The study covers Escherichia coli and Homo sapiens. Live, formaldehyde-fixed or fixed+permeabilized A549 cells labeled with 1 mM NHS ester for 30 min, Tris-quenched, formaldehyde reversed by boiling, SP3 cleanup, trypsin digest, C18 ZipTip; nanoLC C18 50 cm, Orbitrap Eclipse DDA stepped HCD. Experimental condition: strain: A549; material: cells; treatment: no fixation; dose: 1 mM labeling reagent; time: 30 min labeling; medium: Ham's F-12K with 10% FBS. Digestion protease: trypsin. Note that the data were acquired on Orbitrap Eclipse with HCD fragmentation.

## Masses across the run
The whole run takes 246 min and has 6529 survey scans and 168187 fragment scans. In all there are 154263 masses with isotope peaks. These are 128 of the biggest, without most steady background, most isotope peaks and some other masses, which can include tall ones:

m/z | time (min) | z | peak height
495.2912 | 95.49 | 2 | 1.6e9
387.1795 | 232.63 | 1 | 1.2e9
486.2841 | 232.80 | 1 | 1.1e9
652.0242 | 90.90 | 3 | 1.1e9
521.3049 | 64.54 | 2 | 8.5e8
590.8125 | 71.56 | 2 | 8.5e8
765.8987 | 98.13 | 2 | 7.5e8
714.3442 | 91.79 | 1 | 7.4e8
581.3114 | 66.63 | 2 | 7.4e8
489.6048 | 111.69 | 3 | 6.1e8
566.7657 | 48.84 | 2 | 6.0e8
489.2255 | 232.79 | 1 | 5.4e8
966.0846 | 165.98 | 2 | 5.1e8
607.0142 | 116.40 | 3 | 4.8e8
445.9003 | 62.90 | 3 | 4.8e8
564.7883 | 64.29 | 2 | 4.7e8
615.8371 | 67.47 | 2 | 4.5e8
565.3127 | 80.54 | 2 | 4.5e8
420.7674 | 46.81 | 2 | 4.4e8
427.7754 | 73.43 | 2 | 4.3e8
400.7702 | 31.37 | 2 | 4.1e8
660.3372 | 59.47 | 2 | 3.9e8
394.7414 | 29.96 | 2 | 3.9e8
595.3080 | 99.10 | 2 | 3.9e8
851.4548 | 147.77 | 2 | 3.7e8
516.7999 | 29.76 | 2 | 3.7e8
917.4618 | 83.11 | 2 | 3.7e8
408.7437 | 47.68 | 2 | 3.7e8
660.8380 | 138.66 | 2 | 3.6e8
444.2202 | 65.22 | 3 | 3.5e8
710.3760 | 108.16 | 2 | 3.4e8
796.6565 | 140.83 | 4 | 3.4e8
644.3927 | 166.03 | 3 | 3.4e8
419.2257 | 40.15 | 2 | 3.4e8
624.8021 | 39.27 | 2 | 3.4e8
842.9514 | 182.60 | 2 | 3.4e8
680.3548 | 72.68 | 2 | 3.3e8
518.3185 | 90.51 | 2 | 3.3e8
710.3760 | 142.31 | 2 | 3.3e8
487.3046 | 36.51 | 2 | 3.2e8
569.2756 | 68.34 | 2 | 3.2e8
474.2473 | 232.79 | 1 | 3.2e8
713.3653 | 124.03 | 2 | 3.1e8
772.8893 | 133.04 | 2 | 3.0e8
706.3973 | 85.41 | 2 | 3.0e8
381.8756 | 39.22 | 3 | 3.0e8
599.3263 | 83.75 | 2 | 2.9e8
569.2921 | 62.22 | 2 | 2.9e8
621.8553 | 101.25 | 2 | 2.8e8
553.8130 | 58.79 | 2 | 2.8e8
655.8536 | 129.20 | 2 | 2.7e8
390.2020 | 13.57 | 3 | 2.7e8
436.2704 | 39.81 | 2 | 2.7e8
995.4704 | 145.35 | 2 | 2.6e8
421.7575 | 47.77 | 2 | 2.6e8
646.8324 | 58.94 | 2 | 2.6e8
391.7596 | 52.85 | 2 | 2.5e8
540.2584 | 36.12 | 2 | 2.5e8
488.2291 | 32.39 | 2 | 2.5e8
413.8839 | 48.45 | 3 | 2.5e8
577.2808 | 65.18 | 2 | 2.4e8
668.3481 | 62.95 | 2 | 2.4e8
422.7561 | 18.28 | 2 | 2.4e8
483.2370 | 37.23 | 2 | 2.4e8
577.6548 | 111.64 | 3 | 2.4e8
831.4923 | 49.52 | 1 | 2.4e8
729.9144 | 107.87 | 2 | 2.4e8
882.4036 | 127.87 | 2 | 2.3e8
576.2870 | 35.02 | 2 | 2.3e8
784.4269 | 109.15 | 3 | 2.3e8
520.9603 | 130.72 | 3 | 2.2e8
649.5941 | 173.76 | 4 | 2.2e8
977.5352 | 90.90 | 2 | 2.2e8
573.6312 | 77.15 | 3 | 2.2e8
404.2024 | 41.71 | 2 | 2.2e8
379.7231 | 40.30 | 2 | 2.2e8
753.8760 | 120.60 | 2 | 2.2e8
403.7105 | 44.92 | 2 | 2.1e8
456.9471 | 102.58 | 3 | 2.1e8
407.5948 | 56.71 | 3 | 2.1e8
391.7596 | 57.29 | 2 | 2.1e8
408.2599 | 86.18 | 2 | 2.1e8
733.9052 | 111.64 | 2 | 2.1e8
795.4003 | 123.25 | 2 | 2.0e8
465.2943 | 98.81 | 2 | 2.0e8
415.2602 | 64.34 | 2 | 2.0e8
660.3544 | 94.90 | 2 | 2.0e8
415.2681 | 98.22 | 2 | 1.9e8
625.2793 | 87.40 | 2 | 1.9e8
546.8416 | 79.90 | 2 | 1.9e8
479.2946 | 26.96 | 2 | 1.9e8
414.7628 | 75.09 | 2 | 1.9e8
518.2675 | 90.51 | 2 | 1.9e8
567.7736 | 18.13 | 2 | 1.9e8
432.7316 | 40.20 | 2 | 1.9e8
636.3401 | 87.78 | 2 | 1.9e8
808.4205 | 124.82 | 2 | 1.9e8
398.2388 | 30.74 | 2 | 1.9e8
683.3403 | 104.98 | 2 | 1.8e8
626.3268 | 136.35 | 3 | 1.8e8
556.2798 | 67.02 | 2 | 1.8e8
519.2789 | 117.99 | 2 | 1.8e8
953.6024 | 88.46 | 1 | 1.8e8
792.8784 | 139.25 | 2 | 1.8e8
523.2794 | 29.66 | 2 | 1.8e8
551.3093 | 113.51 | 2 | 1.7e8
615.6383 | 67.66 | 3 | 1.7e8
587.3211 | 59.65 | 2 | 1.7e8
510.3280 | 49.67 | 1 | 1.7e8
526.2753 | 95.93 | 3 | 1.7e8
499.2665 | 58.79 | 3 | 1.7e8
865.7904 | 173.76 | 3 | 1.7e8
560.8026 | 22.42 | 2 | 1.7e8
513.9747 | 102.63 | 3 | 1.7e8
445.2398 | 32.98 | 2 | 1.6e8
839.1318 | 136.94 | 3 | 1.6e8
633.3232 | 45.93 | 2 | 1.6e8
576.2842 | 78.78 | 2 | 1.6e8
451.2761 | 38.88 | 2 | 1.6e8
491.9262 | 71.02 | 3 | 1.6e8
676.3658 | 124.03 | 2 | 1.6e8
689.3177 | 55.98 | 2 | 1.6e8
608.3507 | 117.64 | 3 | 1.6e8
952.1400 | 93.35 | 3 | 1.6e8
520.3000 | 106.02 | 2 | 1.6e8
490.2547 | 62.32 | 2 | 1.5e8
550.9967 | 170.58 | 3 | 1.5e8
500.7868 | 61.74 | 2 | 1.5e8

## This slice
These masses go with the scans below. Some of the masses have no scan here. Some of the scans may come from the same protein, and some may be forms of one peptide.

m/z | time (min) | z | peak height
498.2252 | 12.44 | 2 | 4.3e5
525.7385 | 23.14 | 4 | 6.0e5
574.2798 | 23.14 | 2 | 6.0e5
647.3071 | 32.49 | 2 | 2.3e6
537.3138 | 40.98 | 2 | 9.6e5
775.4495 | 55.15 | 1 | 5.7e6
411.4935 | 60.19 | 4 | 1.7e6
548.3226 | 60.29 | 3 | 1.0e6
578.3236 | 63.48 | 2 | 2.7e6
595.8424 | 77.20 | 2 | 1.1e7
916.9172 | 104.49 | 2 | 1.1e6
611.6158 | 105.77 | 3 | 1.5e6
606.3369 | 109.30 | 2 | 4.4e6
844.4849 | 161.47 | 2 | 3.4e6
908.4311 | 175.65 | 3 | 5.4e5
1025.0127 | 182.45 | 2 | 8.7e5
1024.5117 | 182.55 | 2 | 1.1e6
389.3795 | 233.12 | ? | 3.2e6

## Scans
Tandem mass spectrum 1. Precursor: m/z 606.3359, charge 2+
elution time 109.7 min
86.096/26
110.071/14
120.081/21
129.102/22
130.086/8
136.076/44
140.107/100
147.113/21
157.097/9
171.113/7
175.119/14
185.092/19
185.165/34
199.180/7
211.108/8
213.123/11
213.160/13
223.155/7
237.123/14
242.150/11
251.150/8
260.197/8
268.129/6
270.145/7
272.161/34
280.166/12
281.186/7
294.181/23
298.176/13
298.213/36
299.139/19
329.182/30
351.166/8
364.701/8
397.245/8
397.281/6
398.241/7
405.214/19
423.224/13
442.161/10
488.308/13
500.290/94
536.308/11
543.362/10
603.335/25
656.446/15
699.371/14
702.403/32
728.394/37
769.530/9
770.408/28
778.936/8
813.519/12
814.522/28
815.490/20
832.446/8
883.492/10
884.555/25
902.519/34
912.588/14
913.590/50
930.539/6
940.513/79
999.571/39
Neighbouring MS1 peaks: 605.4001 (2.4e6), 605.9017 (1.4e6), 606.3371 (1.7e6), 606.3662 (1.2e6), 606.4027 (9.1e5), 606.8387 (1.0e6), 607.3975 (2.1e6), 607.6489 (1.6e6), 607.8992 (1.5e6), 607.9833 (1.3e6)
Marked peaks:
imm L/I 86.096
imm F 120.081
y1-H2O 129.102
y1-NH3 130.086
imm Y 136.076
y1 147.113
internal-GIA 242.150
b2 272.161
y2 294.181
b3 329.182
y3-H2O 405.214
y3 423.224
y4 536.308
y5 699.371
y6 770.408
y7 883.492
y8 940.513
Call: SK(+56.03)GIAYIEFK, 90%
Source protein: Nucleolin (NCL, P19338)

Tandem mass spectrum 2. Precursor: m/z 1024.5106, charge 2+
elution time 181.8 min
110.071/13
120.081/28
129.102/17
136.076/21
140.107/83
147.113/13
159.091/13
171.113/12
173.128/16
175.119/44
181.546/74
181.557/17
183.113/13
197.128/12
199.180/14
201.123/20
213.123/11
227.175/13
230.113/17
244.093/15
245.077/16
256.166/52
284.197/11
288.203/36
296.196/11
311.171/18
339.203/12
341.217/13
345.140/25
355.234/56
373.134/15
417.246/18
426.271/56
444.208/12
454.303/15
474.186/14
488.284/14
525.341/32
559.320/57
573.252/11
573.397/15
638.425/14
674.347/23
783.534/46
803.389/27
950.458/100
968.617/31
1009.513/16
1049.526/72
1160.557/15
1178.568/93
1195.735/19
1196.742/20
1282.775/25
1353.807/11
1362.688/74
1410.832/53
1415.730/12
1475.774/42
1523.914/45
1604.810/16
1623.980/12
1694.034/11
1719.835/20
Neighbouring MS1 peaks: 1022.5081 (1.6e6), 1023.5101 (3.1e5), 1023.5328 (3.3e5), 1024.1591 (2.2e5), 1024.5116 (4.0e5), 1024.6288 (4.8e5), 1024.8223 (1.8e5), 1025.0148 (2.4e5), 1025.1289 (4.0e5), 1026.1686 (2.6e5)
Marked peaks:
imm F 120.081
a2 173.128
y1 175.119
b2-H2O 183.113
b2 201.123
internal-TQ 230.113
internal-QD 244.093
internal-DE 245.077
y2 288.203
b3-H2O 311.171
internal-TQD 345.140
internal-QDE 373.134
y3 417.246
b4 444.208
internal-TQDE 474.186
y4 488.284
y5 559.320
b5 573.252
y6 674.347
y7 803.389
y8 950.458
y9 1049.526
y10-H2O 1160.557
y10 1178.568
y11 1362.688
y12 1475.774
y13 1604.810
y14 1719.835
Call: VTQDELK(+56.03)EVFEDAAEIR, 90%
Source protein: Nucleolin (NCL, P19338)

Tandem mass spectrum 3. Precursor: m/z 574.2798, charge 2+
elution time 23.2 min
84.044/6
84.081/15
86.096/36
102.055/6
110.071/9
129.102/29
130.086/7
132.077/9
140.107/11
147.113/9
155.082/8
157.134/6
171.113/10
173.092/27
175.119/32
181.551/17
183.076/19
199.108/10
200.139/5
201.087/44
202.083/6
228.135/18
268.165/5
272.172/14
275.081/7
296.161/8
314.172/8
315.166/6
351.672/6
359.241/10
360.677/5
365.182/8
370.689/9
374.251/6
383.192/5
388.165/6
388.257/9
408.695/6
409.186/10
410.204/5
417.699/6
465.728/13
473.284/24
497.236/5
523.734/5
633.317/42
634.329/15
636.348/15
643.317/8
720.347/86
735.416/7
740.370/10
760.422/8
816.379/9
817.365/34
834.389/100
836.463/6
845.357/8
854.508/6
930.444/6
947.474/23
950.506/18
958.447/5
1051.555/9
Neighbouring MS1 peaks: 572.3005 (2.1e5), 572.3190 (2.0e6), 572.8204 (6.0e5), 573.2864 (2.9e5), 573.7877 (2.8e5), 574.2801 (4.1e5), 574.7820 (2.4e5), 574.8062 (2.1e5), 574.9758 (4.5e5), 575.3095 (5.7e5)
Marked peaks:
imm E-H2O 84.044
imm L/I 86.096
a1 102.055
a2 173.092
y1 175.119
b2-H2O 183.076
internal-LN-CO 200.139
b2 201.087
internal-NS 202.083
internal-LN 228.135
internal-C(+57.02)N 275.081
b3-H2O 296.161
b3 314.172
internal-LNS 315.166
y5-H2O^2 351.672
y2 359.241
y5^2 360.677
y6-H2O^2 408.695
y6-NH3^2 409.186
b4-H2O 410.204
y6^2 417.699
y7-NH3^2 465.728
y3 473.284
b5-H2O 497.236
y4 633.317
y5 720.347
y6-H2O 816.379
y6-NH3 817.365
y6 834.389
y7-NH3 930.444
y7 947.474
Call: EALNSC(+57.02)NK(+56.03)R, 90%
Source protein: Nucleolin (NCL, P19338)

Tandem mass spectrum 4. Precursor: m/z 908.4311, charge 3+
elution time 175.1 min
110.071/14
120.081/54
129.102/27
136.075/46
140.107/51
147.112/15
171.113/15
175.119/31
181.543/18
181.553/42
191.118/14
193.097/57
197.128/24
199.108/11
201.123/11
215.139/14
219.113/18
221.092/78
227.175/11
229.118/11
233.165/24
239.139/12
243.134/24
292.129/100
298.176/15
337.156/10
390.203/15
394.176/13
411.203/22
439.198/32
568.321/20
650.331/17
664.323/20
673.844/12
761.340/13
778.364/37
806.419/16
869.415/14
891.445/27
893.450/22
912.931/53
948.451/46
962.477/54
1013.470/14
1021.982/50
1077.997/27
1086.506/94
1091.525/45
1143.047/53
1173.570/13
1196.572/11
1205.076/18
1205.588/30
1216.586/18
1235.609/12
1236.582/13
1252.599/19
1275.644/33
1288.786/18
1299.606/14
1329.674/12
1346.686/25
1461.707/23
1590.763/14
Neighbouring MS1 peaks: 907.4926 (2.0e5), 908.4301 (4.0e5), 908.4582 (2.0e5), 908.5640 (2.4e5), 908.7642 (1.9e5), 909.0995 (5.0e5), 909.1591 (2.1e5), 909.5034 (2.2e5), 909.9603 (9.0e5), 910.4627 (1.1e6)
Marked peaks:
imm F 120.081
imm Y 136.075
y1 175.119
internal-AF-CO 191.118
a2 193.097
internal-IE-CO 215.139
internal-AF 219.113
b2 221.092
internal-IE 243.134
b3 292.129
internal-FIE 390.203
a4 411.203
b4 439.198
y5 664.323
y11^2 673.844
y6-NH3 761.340
y6 778.364
y14^2 869.415
y7 891.445
y15^2 912.931
y16^2 948.451
y8 962.477
y17-NH3^2 1013.470
y17^2 1021.982
y18-NH3^2 1077.997
y18^2 1086.506
y9 1091.525
y19^2 1143.047
y20^2 1216.586
y10 1275.644
y11 1346.686
y12 1461.707
y13 1590.763
Call: GYAFIEFASFEDAK(+56.03)EALNSC(+57.02)NKR, 90%
Source protein: Nucleolin (NCL, P19338)

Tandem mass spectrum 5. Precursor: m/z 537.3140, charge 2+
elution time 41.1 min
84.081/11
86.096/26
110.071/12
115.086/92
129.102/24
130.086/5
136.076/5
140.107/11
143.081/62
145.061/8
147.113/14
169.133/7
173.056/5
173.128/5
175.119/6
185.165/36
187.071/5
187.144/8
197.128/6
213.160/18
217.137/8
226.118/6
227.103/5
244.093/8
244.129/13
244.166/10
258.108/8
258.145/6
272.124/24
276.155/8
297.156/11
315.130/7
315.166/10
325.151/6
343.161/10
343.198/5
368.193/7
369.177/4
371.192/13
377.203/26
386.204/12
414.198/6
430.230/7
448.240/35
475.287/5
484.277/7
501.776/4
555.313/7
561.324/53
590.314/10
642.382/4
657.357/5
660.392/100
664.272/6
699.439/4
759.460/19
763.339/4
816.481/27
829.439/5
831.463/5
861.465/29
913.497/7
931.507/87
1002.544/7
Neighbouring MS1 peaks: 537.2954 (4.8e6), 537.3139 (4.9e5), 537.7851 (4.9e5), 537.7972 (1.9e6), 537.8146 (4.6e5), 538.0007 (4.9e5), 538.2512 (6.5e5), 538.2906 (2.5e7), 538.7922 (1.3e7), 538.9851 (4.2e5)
Marked peaks:
imm K-NH3 84.081
imm L/I 86.096
y1-H2O 129.102
y1-NH3 130.086
y1 147.113
a2 185.165
b2 213.160
y4 475.287
y5 590.314
y7 861.465
Call: LVSK(+56.03)DGK(+56.03)SK, 40%
Source protein: Nucleolin (NCL, P19338), if the peptide is right

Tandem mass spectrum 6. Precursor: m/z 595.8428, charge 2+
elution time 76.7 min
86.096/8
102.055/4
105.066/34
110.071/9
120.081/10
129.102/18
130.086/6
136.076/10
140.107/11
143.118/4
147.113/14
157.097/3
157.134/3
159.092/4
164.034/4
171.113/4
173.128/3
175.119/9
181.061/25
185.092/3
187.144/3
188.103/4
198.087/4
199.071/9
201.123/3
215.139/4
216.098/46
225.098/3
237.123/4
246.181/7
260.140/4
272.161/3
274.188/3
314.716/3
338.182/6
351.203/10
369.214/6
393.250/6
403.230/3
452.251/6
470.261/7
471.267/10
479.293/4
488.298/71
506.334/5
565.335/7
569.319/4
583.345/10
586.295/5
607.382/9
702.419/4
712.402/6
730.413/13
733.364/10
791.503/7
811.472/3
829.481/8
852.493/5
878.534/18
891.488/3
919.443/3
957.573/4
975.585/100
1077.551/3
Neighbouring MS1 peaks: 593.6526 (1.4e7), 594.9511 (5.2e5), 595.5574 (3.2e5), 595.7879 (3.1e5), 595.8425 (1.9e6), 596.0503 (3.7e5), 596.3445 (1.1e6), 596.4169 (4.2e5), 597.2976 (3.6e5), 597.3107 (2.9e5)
Marked peaks:
imm L/I 86.096
imm F 120.081
y1-H2O 129.102
y1-NH3 130.086
y1 147.113
internal-PS-CO 157.097
internal-PS 185.092
internal-TL-CO 187.144
a2 188.103
b2-H2O 198.087
b2-NH3 199.071
internal-TL 215.139
b2 216.098
y2 246.181
internal-SK(+56.03) 272.161
internal-PSK(+56.03)-H2O 351.203
internal-PSK(+56.03) 369.214
y3 393.250
internal-PSK(+56.03)T 470.261
y8-H2O^2 479.293
y8^2 488.298
y4 506.334
internal-PSK(+56.03)TL 583.345
y5 607.382
internal-PSK(+56.03)TLF 730.413
y6 791.503
y7 878.534
y8-H2O 957.573
y8 975.585
Call: SQPSK(+56.03)TLFVK, 90%
Source protein: Nucleolin (NCL, P19338)

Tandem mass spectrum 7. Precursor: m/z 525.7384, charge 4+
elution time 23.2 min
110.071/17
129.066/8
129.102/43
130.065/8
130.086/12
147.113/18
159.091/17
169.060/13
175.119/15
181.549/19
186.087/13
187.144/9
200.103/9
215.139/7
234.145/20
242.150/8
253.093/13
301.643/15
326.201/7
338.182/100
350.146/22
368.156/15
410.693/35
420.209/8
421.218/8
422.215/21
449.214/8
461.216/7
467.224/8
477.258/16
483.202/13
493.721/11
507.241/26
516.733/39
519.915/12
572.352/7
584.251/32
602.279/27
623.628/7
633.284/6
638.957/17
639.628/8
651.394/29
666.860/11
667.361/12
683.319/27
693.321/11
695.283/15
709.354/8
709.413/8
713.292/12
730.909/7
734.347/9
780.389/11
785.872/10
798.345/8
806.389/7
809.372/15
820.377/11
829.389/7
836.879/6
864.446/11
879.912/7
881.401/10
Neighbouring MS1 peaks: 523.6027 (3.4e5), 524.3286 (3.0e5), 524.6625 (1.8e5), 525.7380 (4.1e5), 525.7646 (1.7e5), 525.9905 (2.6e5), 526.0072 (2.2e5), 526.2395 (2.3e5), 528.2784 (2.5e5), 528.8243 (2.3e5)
Marked peaks:
y1-H2O 129.102
y1-NH3 130.086
y1 147.113
imm W 159.091
b2-NH3 169.060
b2 186.087
y2 234.145
y4 420.209
y5 507.241
y14^3 519.915
y17^3 638.957
y6 693.321
y15^2 836.879
y8 881.401
Call: GQNQDYRGGKN(+0.98)STWSGESK, 75%; else GQN(+0.98)QDYRGGKNSTWSGESK, 15%
The doubt is over which residue is modified.
Source protein: Nucleolin (NCL, P19338)

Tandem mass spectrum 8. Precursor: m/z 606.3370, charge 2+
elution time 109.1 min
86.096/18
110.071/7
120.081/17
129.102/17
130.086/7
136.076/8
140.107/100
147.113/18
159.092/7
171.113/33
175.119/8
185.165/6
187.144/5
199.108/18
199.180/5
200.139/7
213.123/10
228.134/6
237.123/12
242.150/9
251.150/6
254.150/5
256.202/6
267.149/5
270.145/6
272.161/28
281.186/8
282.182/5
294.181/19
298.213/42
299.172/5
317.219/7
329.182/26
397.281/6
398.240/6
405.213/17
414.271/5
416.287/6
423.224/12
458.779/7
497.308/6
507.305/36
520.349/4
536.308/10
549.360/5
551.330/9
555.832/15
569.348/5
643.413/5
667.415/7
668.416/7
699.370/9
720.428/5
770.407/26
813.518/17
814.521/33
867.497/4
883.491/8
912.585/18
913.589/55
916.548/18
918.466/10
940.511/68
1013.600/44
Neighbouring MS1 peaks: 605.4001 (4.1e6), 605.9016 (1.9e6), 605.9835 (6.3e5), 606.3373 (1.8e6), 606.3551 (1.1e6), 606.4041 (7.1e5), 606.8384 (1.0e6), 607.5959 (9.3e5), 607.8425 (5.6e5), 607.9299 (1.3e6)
The same precursor as scan 1. Shared peaks include scan 1's y1, y2, y3, y4, y5, y6, y7 and y8.
Marked peaks:
imm L/I 86.096
imm F 120.081
y1-H2O 129.102
y1-NH3 130.086
imm Y 136.076
y1 147.113
internal-GIA 242.150
b2-H2O 254.150
b2 272.161
y2 294.181
b3 329.182
y3-H2O 405.213
y3 423.224
y4 536.308
y5 699.370
y6 770.407
y7 883.491
y8 940.511
Call: SK(+56.03)GIAYIEFK, 90%
Source protein: Nucleolin (NCL, P19338)

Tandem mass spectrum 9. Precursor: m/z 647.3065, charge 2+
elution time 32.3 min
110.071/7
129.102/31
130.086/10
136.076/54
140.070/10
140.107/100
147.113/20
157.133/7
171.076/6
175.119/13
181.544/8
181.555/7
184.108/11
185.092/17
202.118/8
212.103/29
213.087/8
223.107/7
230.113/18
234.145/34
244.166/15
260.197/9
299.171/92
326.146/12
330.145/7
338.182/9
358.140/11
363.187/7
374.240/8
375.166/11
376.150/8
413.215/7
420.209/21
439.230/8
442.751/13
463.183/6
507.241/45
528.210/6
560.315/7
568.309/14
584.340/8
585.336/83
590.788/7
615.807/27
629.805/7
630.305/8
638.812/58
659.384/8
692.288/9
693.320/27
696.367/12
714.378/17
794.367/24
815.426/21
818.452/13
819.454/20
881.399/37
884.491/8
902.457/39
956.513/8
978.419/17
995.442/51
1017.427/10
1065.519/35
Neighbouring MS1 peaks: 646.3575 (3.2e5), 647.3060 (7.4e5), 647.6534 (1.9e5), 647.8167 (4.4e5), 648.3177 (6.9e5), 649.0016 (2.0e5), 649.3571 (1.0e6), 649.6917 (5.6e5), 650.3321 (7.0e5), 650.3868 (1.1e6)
Marked peaks: none
Call: no confident match

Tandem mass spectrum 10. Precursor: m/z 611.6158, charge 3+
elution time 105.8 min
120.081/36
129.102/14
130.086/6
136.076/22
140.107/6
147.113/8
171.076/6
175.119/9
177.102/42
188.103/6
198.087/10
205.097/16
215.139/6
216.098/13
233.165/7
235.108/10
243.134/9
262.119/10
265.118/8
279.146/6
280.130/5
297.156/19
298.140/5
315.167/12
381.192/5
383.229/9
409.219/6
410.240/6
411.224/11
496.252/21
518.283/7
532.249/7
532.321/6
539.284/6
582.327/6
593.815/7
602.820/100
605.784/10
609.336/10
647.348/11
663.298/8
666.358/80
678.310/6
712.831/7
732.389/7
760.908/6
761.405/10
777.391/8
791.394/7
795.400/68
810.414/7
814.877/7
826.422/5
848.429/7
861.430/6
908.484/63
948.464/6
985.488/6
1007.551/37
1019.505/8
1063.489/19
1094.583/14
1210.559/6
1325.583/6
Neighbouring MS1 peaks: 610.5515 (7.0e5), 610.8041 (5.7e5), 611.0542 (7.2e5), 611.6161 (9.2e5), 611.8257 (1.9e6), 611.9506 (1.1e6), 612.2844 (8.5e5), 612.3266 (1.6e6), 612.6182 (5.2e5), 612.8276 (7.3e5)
Marked peaks:
imm F 120.081
y1-H2O 129.102
y1-NH3 130.086
y1 147.113
a2 177.102
b2 205.097
b3 262.119
internal-DAK 315.167
y10^2 532.249
y11^2 605.784
y12^2 663.298
y13^2 712.831
y7 732.389
y15^2 814.877
y8 861.430
y9 948.464
y10 1063.489
y11 1210.559
y12 1325.583
Call: GFGFVDFN(+0.98)SEEDAKAAK, 99%
Source protein: Nucleolin (NCL, P19338)

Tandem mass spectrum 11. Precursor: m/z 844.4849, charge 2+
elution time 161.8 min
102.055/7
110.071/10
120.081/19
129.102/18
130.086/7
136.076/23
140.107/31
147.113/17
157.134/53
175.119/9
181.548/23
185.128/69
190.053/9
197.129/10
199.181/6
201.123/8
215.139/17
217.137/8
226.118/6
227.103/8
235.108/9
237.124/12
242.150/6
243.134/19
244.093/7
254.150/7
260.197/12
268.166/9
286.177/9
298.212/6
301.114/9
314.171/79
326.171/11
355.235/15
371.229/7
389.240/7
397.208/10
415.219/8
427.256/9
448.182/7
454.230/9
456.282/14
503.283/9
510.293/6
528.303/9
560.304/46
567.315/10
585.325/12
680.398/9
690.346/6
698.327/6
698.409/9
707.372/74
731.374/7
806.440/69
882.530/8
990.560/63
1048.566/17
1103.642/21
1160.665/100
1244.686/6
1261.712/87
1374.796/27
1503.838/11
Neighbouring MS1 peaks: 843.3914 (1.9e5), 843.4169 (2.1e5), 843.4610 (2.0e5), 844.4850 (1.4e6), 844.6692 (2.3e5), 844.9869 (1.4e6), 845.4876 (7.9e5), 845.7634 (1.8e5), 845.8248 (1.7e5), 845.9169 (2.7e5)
Marked peaks:
imm E 102.055
imm F 120.081
y1-H2O 129.102
y1-NH3 130.086
y1 147.113
a2 157.134
b2 185.128
internal-LT-H2O 197.129
internal-LT 215.139
internal-LE 243.134
internal-NE 244.093
y2 260.197
a3 286.177
internal-LK(+56.03) 298.212
internal-GNE 301.114
b3 314.171
internal-GLK(+56.03) 355.235
y3-H2O 371.229
y3 389.240
b4 427.256
internal-FGNE 448.182
internal-TGLK(+56.03) 456.282
y4 503.283
b5-H2O 510.293
b5 528.303
y5 560.304
b6-H2O 567.315
b6 585.325
b7-H2O 680.398
y6-NH3 690.346
b7 698.409
y6 707.372
y7 806.440
b8 882.530
y8 990.560
y9 1103.642
y10 1160.665
y11-NH3 1244.686
y11 1261.712
y12 1374.796
y13 1503.838
Call: ALELTGLK(+56.03)VFGNEIK, 90%
Source protein: Nucleolin (NCL, P19338)

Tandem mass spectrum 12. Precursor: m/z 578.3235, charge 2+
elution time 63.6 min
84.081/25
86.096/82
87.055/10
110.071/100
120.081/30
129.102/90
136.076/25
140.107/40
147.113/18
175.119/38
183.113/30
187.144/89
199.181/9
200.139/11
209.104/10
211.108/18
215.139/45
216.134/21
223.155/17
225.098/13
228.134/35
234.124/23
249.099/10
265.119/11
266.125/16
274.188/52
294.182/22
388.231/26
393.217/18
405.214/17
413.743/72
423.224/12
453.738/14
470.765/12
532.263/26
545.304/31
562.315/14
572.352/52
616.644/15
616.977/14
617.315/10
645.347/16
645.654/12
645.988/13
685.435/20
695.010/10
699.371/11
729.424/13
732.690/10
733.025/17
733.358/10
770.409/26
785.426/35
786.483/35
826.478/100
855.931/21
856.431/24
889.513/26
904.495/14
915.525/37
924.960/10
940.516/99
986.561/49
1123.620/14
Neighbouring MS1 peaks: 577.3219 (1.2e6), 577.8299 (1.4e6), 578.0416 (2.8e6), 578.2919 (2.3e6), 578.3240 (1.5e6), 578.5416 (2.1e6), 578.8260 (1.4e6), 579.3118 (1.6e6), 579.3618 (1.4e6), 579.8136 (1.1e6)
Relative to scan 1, the neutral mass is about 56.02 Da lighter. The peaks in common include that scan's y1, y2, y3, y5, y6 and y8. Moved by the same mass: scan 1's b2 to 216.134.
Marked peaks:
imm K-NH3 84.081
imm L/I 86.096
imm F 120.081
y1-H2O 129.102
imm Y 136.076
y1 147.113
b2 216.134
y2 294.182
y3-H2O 405.214
y3 423.224
y8^2 470.765
y5 699.371
y6 770.409
y8 940.516
Call: SKGIAYIEFK, 99%
Source protein: Nucleolin (NCL, P19338)

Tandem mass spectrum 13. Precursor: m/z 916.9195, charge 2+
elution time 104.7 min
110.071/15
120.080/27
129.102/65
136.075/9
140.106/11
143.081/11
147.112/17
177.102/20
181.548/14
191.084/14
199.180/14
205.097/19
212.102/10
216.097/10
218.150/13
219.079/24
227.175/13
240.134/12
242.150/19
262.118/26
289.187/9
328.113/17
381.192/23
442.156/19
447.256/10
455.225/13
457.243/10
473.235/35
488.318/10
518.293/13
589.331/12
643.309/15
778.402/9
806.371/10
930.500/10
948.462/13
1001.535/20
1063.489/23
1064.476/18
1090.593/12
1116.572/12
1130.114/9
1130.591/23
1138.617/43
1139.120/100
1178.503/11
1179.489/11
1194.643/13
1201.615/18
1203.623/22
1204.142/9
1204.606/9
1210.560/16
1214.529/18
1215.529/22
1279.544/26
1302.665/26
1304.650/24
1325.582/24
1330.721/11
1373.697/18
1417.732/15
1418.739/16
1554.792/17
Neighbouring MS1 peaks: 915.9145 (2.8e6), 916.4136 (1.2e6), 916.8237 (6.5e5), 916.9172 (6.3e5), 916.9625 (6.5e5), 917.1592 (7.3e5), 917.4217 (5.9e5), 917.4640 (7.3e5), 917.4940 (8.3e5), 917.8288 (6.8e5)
The same neutral mass as scan 10, at another charge. Recurring here: that scan's b2, b3, y1, y9, y10, y11 and y12.
Marked peaks:
imm F 120.080
y1-H2O 129.102
y1 147.112
a2 177.102
b2 205.097
y2 218.150
b3 262.118
y3 289.187
y5 488.318
y9 948.462
y10 1063.489
y11 1210.560
y12 1325.582
Call: GFGFVDFN(+0.98)SEEDAKAAK, 99%
Source protein: Nucleolin (NCL, P19338)

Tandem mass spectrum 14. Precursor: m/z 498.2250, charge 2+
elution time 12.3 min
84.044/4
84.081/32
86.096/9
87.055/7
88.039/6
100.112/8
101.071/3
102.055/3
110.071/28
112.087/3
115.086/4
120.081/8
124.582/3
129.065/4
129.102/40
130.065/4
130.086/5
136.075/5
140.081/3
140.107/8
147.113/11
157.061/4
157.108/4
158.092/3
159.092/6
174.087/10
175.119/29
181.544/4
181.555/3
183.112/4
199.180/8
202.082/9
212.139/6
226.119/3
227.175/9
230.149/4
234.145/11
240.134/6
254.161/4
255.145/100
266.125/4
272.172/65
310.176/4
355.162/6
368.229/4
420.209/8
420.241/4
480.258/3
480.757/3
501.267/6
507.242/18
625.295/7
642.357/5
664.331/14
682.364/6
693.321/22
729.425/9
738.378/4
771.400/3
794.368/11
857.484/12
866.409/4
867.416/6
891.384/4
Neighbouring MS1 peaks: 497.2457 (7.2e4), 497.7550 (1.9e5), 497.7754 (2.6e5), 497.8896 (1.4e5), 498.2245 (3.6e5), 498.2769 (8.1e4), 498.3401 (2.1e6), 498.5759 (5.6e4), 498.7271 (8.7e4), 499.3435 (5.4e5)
Marked peaks:
imm E-H2O 84.044
imm K-NH3 84.081
a1 87.055
imm E 102.055
y1-H2O 129.102
y1-NH3 130.086
y1 147.113
imm W 159.092
a2 174.087
b2 202.082
y2 234.145
y4 420.209
y5 507.242
y6 693.321
y7 794.368
Call: NSTWSGESK, 99%
Source protein: Nucleolin (NCL, P19338)

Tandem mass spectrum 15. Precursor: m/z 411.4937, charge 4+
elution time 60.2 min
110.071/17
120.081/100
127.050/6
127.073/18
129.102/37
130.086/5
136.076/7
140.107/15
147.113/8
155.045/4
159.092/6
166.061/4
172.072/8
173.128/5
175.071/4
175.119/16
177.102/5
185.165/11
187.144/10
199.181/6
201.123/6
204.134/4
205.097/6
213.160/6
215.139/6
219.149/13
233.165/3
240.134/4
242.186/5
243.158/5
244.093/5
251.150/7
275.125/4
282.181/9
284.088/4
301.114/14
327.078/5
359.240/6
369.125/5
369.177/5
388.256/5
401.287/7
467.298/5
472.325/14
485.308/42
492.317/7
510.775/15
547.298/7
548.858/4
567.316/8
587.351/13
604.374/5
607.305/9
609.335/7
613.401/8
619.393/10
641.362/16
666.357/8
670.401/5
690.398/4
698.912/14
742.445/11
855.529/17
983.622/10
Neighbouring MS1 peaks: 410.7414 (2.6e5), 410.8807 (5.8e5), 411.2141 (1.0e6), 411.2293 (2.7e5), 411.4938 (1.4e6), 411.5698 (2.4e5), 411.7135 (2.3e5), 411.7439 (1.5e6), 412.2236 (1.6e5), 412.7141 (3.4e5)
Marked peaks:
imm F 120.081
y1-H2O 129.102
y1-NH3 130.086
y1 147.113
internal-GN 172.072
internal-FG-CO 177.102
y2 204.134
internal-FG 205.097
a2 219.149
internal-IK 242.186
y4^2 243.158
internal-NE 244.093
internal-PK(+56.03) 282.181
internal-GNE 301.114
y3 388.256
y4-H2O 467.298
y4 485.308
y8^2 492.317
y9^2 548.858
y10-H2O^2 604.374
y5 613.401
y11^2 670.401
y12-NH3^2 690.398
y12^2 698.912
y6 742.445
y7 855.529
y8 983.622
Call: VFGNEIKLEKPK(+56.03)GK, 90%
Source protein: Nucleolin (NCL, P19338)

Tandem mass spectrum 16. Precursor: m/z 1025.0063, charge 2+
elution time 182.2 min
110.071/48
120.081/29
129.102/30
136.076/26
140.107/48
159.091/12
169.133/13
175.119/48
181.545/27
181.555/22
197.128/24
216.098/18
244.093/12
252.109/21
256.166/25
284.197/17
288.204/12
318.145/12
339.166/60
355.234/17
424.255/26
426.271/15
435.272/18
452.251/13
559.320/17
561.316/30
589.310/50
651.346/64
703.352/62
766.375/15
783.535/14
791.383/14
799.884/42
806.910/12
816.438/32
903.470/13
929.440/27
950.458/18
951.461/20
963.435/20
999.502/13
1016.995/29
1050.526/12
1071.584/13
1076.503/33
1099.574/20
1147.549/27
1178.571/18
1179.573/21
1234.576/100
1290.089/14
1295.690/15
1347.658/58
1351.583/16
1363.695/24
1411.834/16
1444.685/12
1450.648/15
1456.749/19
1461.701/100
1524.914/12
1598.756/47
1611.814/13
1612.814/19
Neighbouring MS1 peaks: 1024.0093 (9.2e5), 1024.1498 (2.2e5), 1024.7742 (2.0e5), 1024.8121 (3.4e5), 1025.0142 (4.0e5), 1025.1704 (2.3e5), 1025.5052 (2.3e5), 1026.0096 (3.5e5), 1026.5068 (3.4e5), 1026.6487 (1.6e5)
Marked peaks:
imm F 120.081
y1 175.119
y2 288.204
y5 559.320
b16-NH3^2 929.440
y8 950.458
y8 13C 951.461
b9 1099.574
y10 1178.571
y10 13C 1179.573
y11 1363.695
Call: VTQDELK(+57.02)EVFEDAAEIR, 40%
Source protein: Nucleolin (NCL, P19338), if the peptide is right

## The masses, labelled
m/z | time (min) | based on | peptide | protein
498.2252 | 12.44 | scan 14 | NSTWSGESK | NCL
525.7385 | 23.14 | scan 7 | GQNQDYRGGKN(+0.98)STWSGESK (site uncertain) | NCL
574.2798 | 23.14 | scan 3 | EALNSC(+57.02)NK(+56.03)R | NCL
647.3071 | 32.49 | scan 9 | no label | -
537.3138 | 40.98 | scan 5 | LVSK(+56.03)DGK(+56.03)SK (only a guess) | NCL, if the peptide is right
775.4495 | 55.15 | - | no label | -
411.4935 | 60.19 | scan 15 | VFGNEIKLEKPK(+56.03)GK | NCL
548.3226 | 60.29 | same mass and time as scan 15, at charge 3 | VFGNEIKLEKPK(+56.03)GK | NCL
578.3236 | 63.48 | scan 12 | SKGIAYIEFK | NCL
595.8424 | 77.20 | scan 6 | SQPSK(+56.03)TLFVK | NCL
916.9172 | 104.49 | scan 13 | GFGFVDFN(+0.98)SEEDAKAAK | NCL
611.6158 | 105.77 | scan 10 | GFGFVDFN(+0.98)SEEDAKAAK | NCL
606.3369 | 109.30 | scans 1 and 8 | SK(+56.03)GIAYIEFK | NCL
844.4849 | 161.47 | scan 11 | ALELTGLK(+56.03)VFGNEIK | NCL
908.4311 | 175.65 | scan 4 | GYAFIEFASFEDAK(+56.03)EALNSC(+57.02)NKR | NCL
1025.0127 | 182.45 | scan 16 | VTQDELK(+57.02)EVFEDAAEIR (only a guess) | NCL, if the peptide is right
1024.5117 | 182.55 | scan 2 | VTQDELK(+56.03)EVFEDAAEIR | NCL
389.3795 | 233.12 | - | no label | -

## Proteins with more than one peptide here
- Scans 1, 2, 3, 4, 6, 7, 8, 10, 11, 12, 13, 14 and 15: 10 peptides of Nucleolin (NCL, P19338). These scans cover residues 363-384, 404-420, 428-437, 468-486, 524-546, 568-577 and 611-627 of its 710 residues. Scans 5 and 16 may belong here too.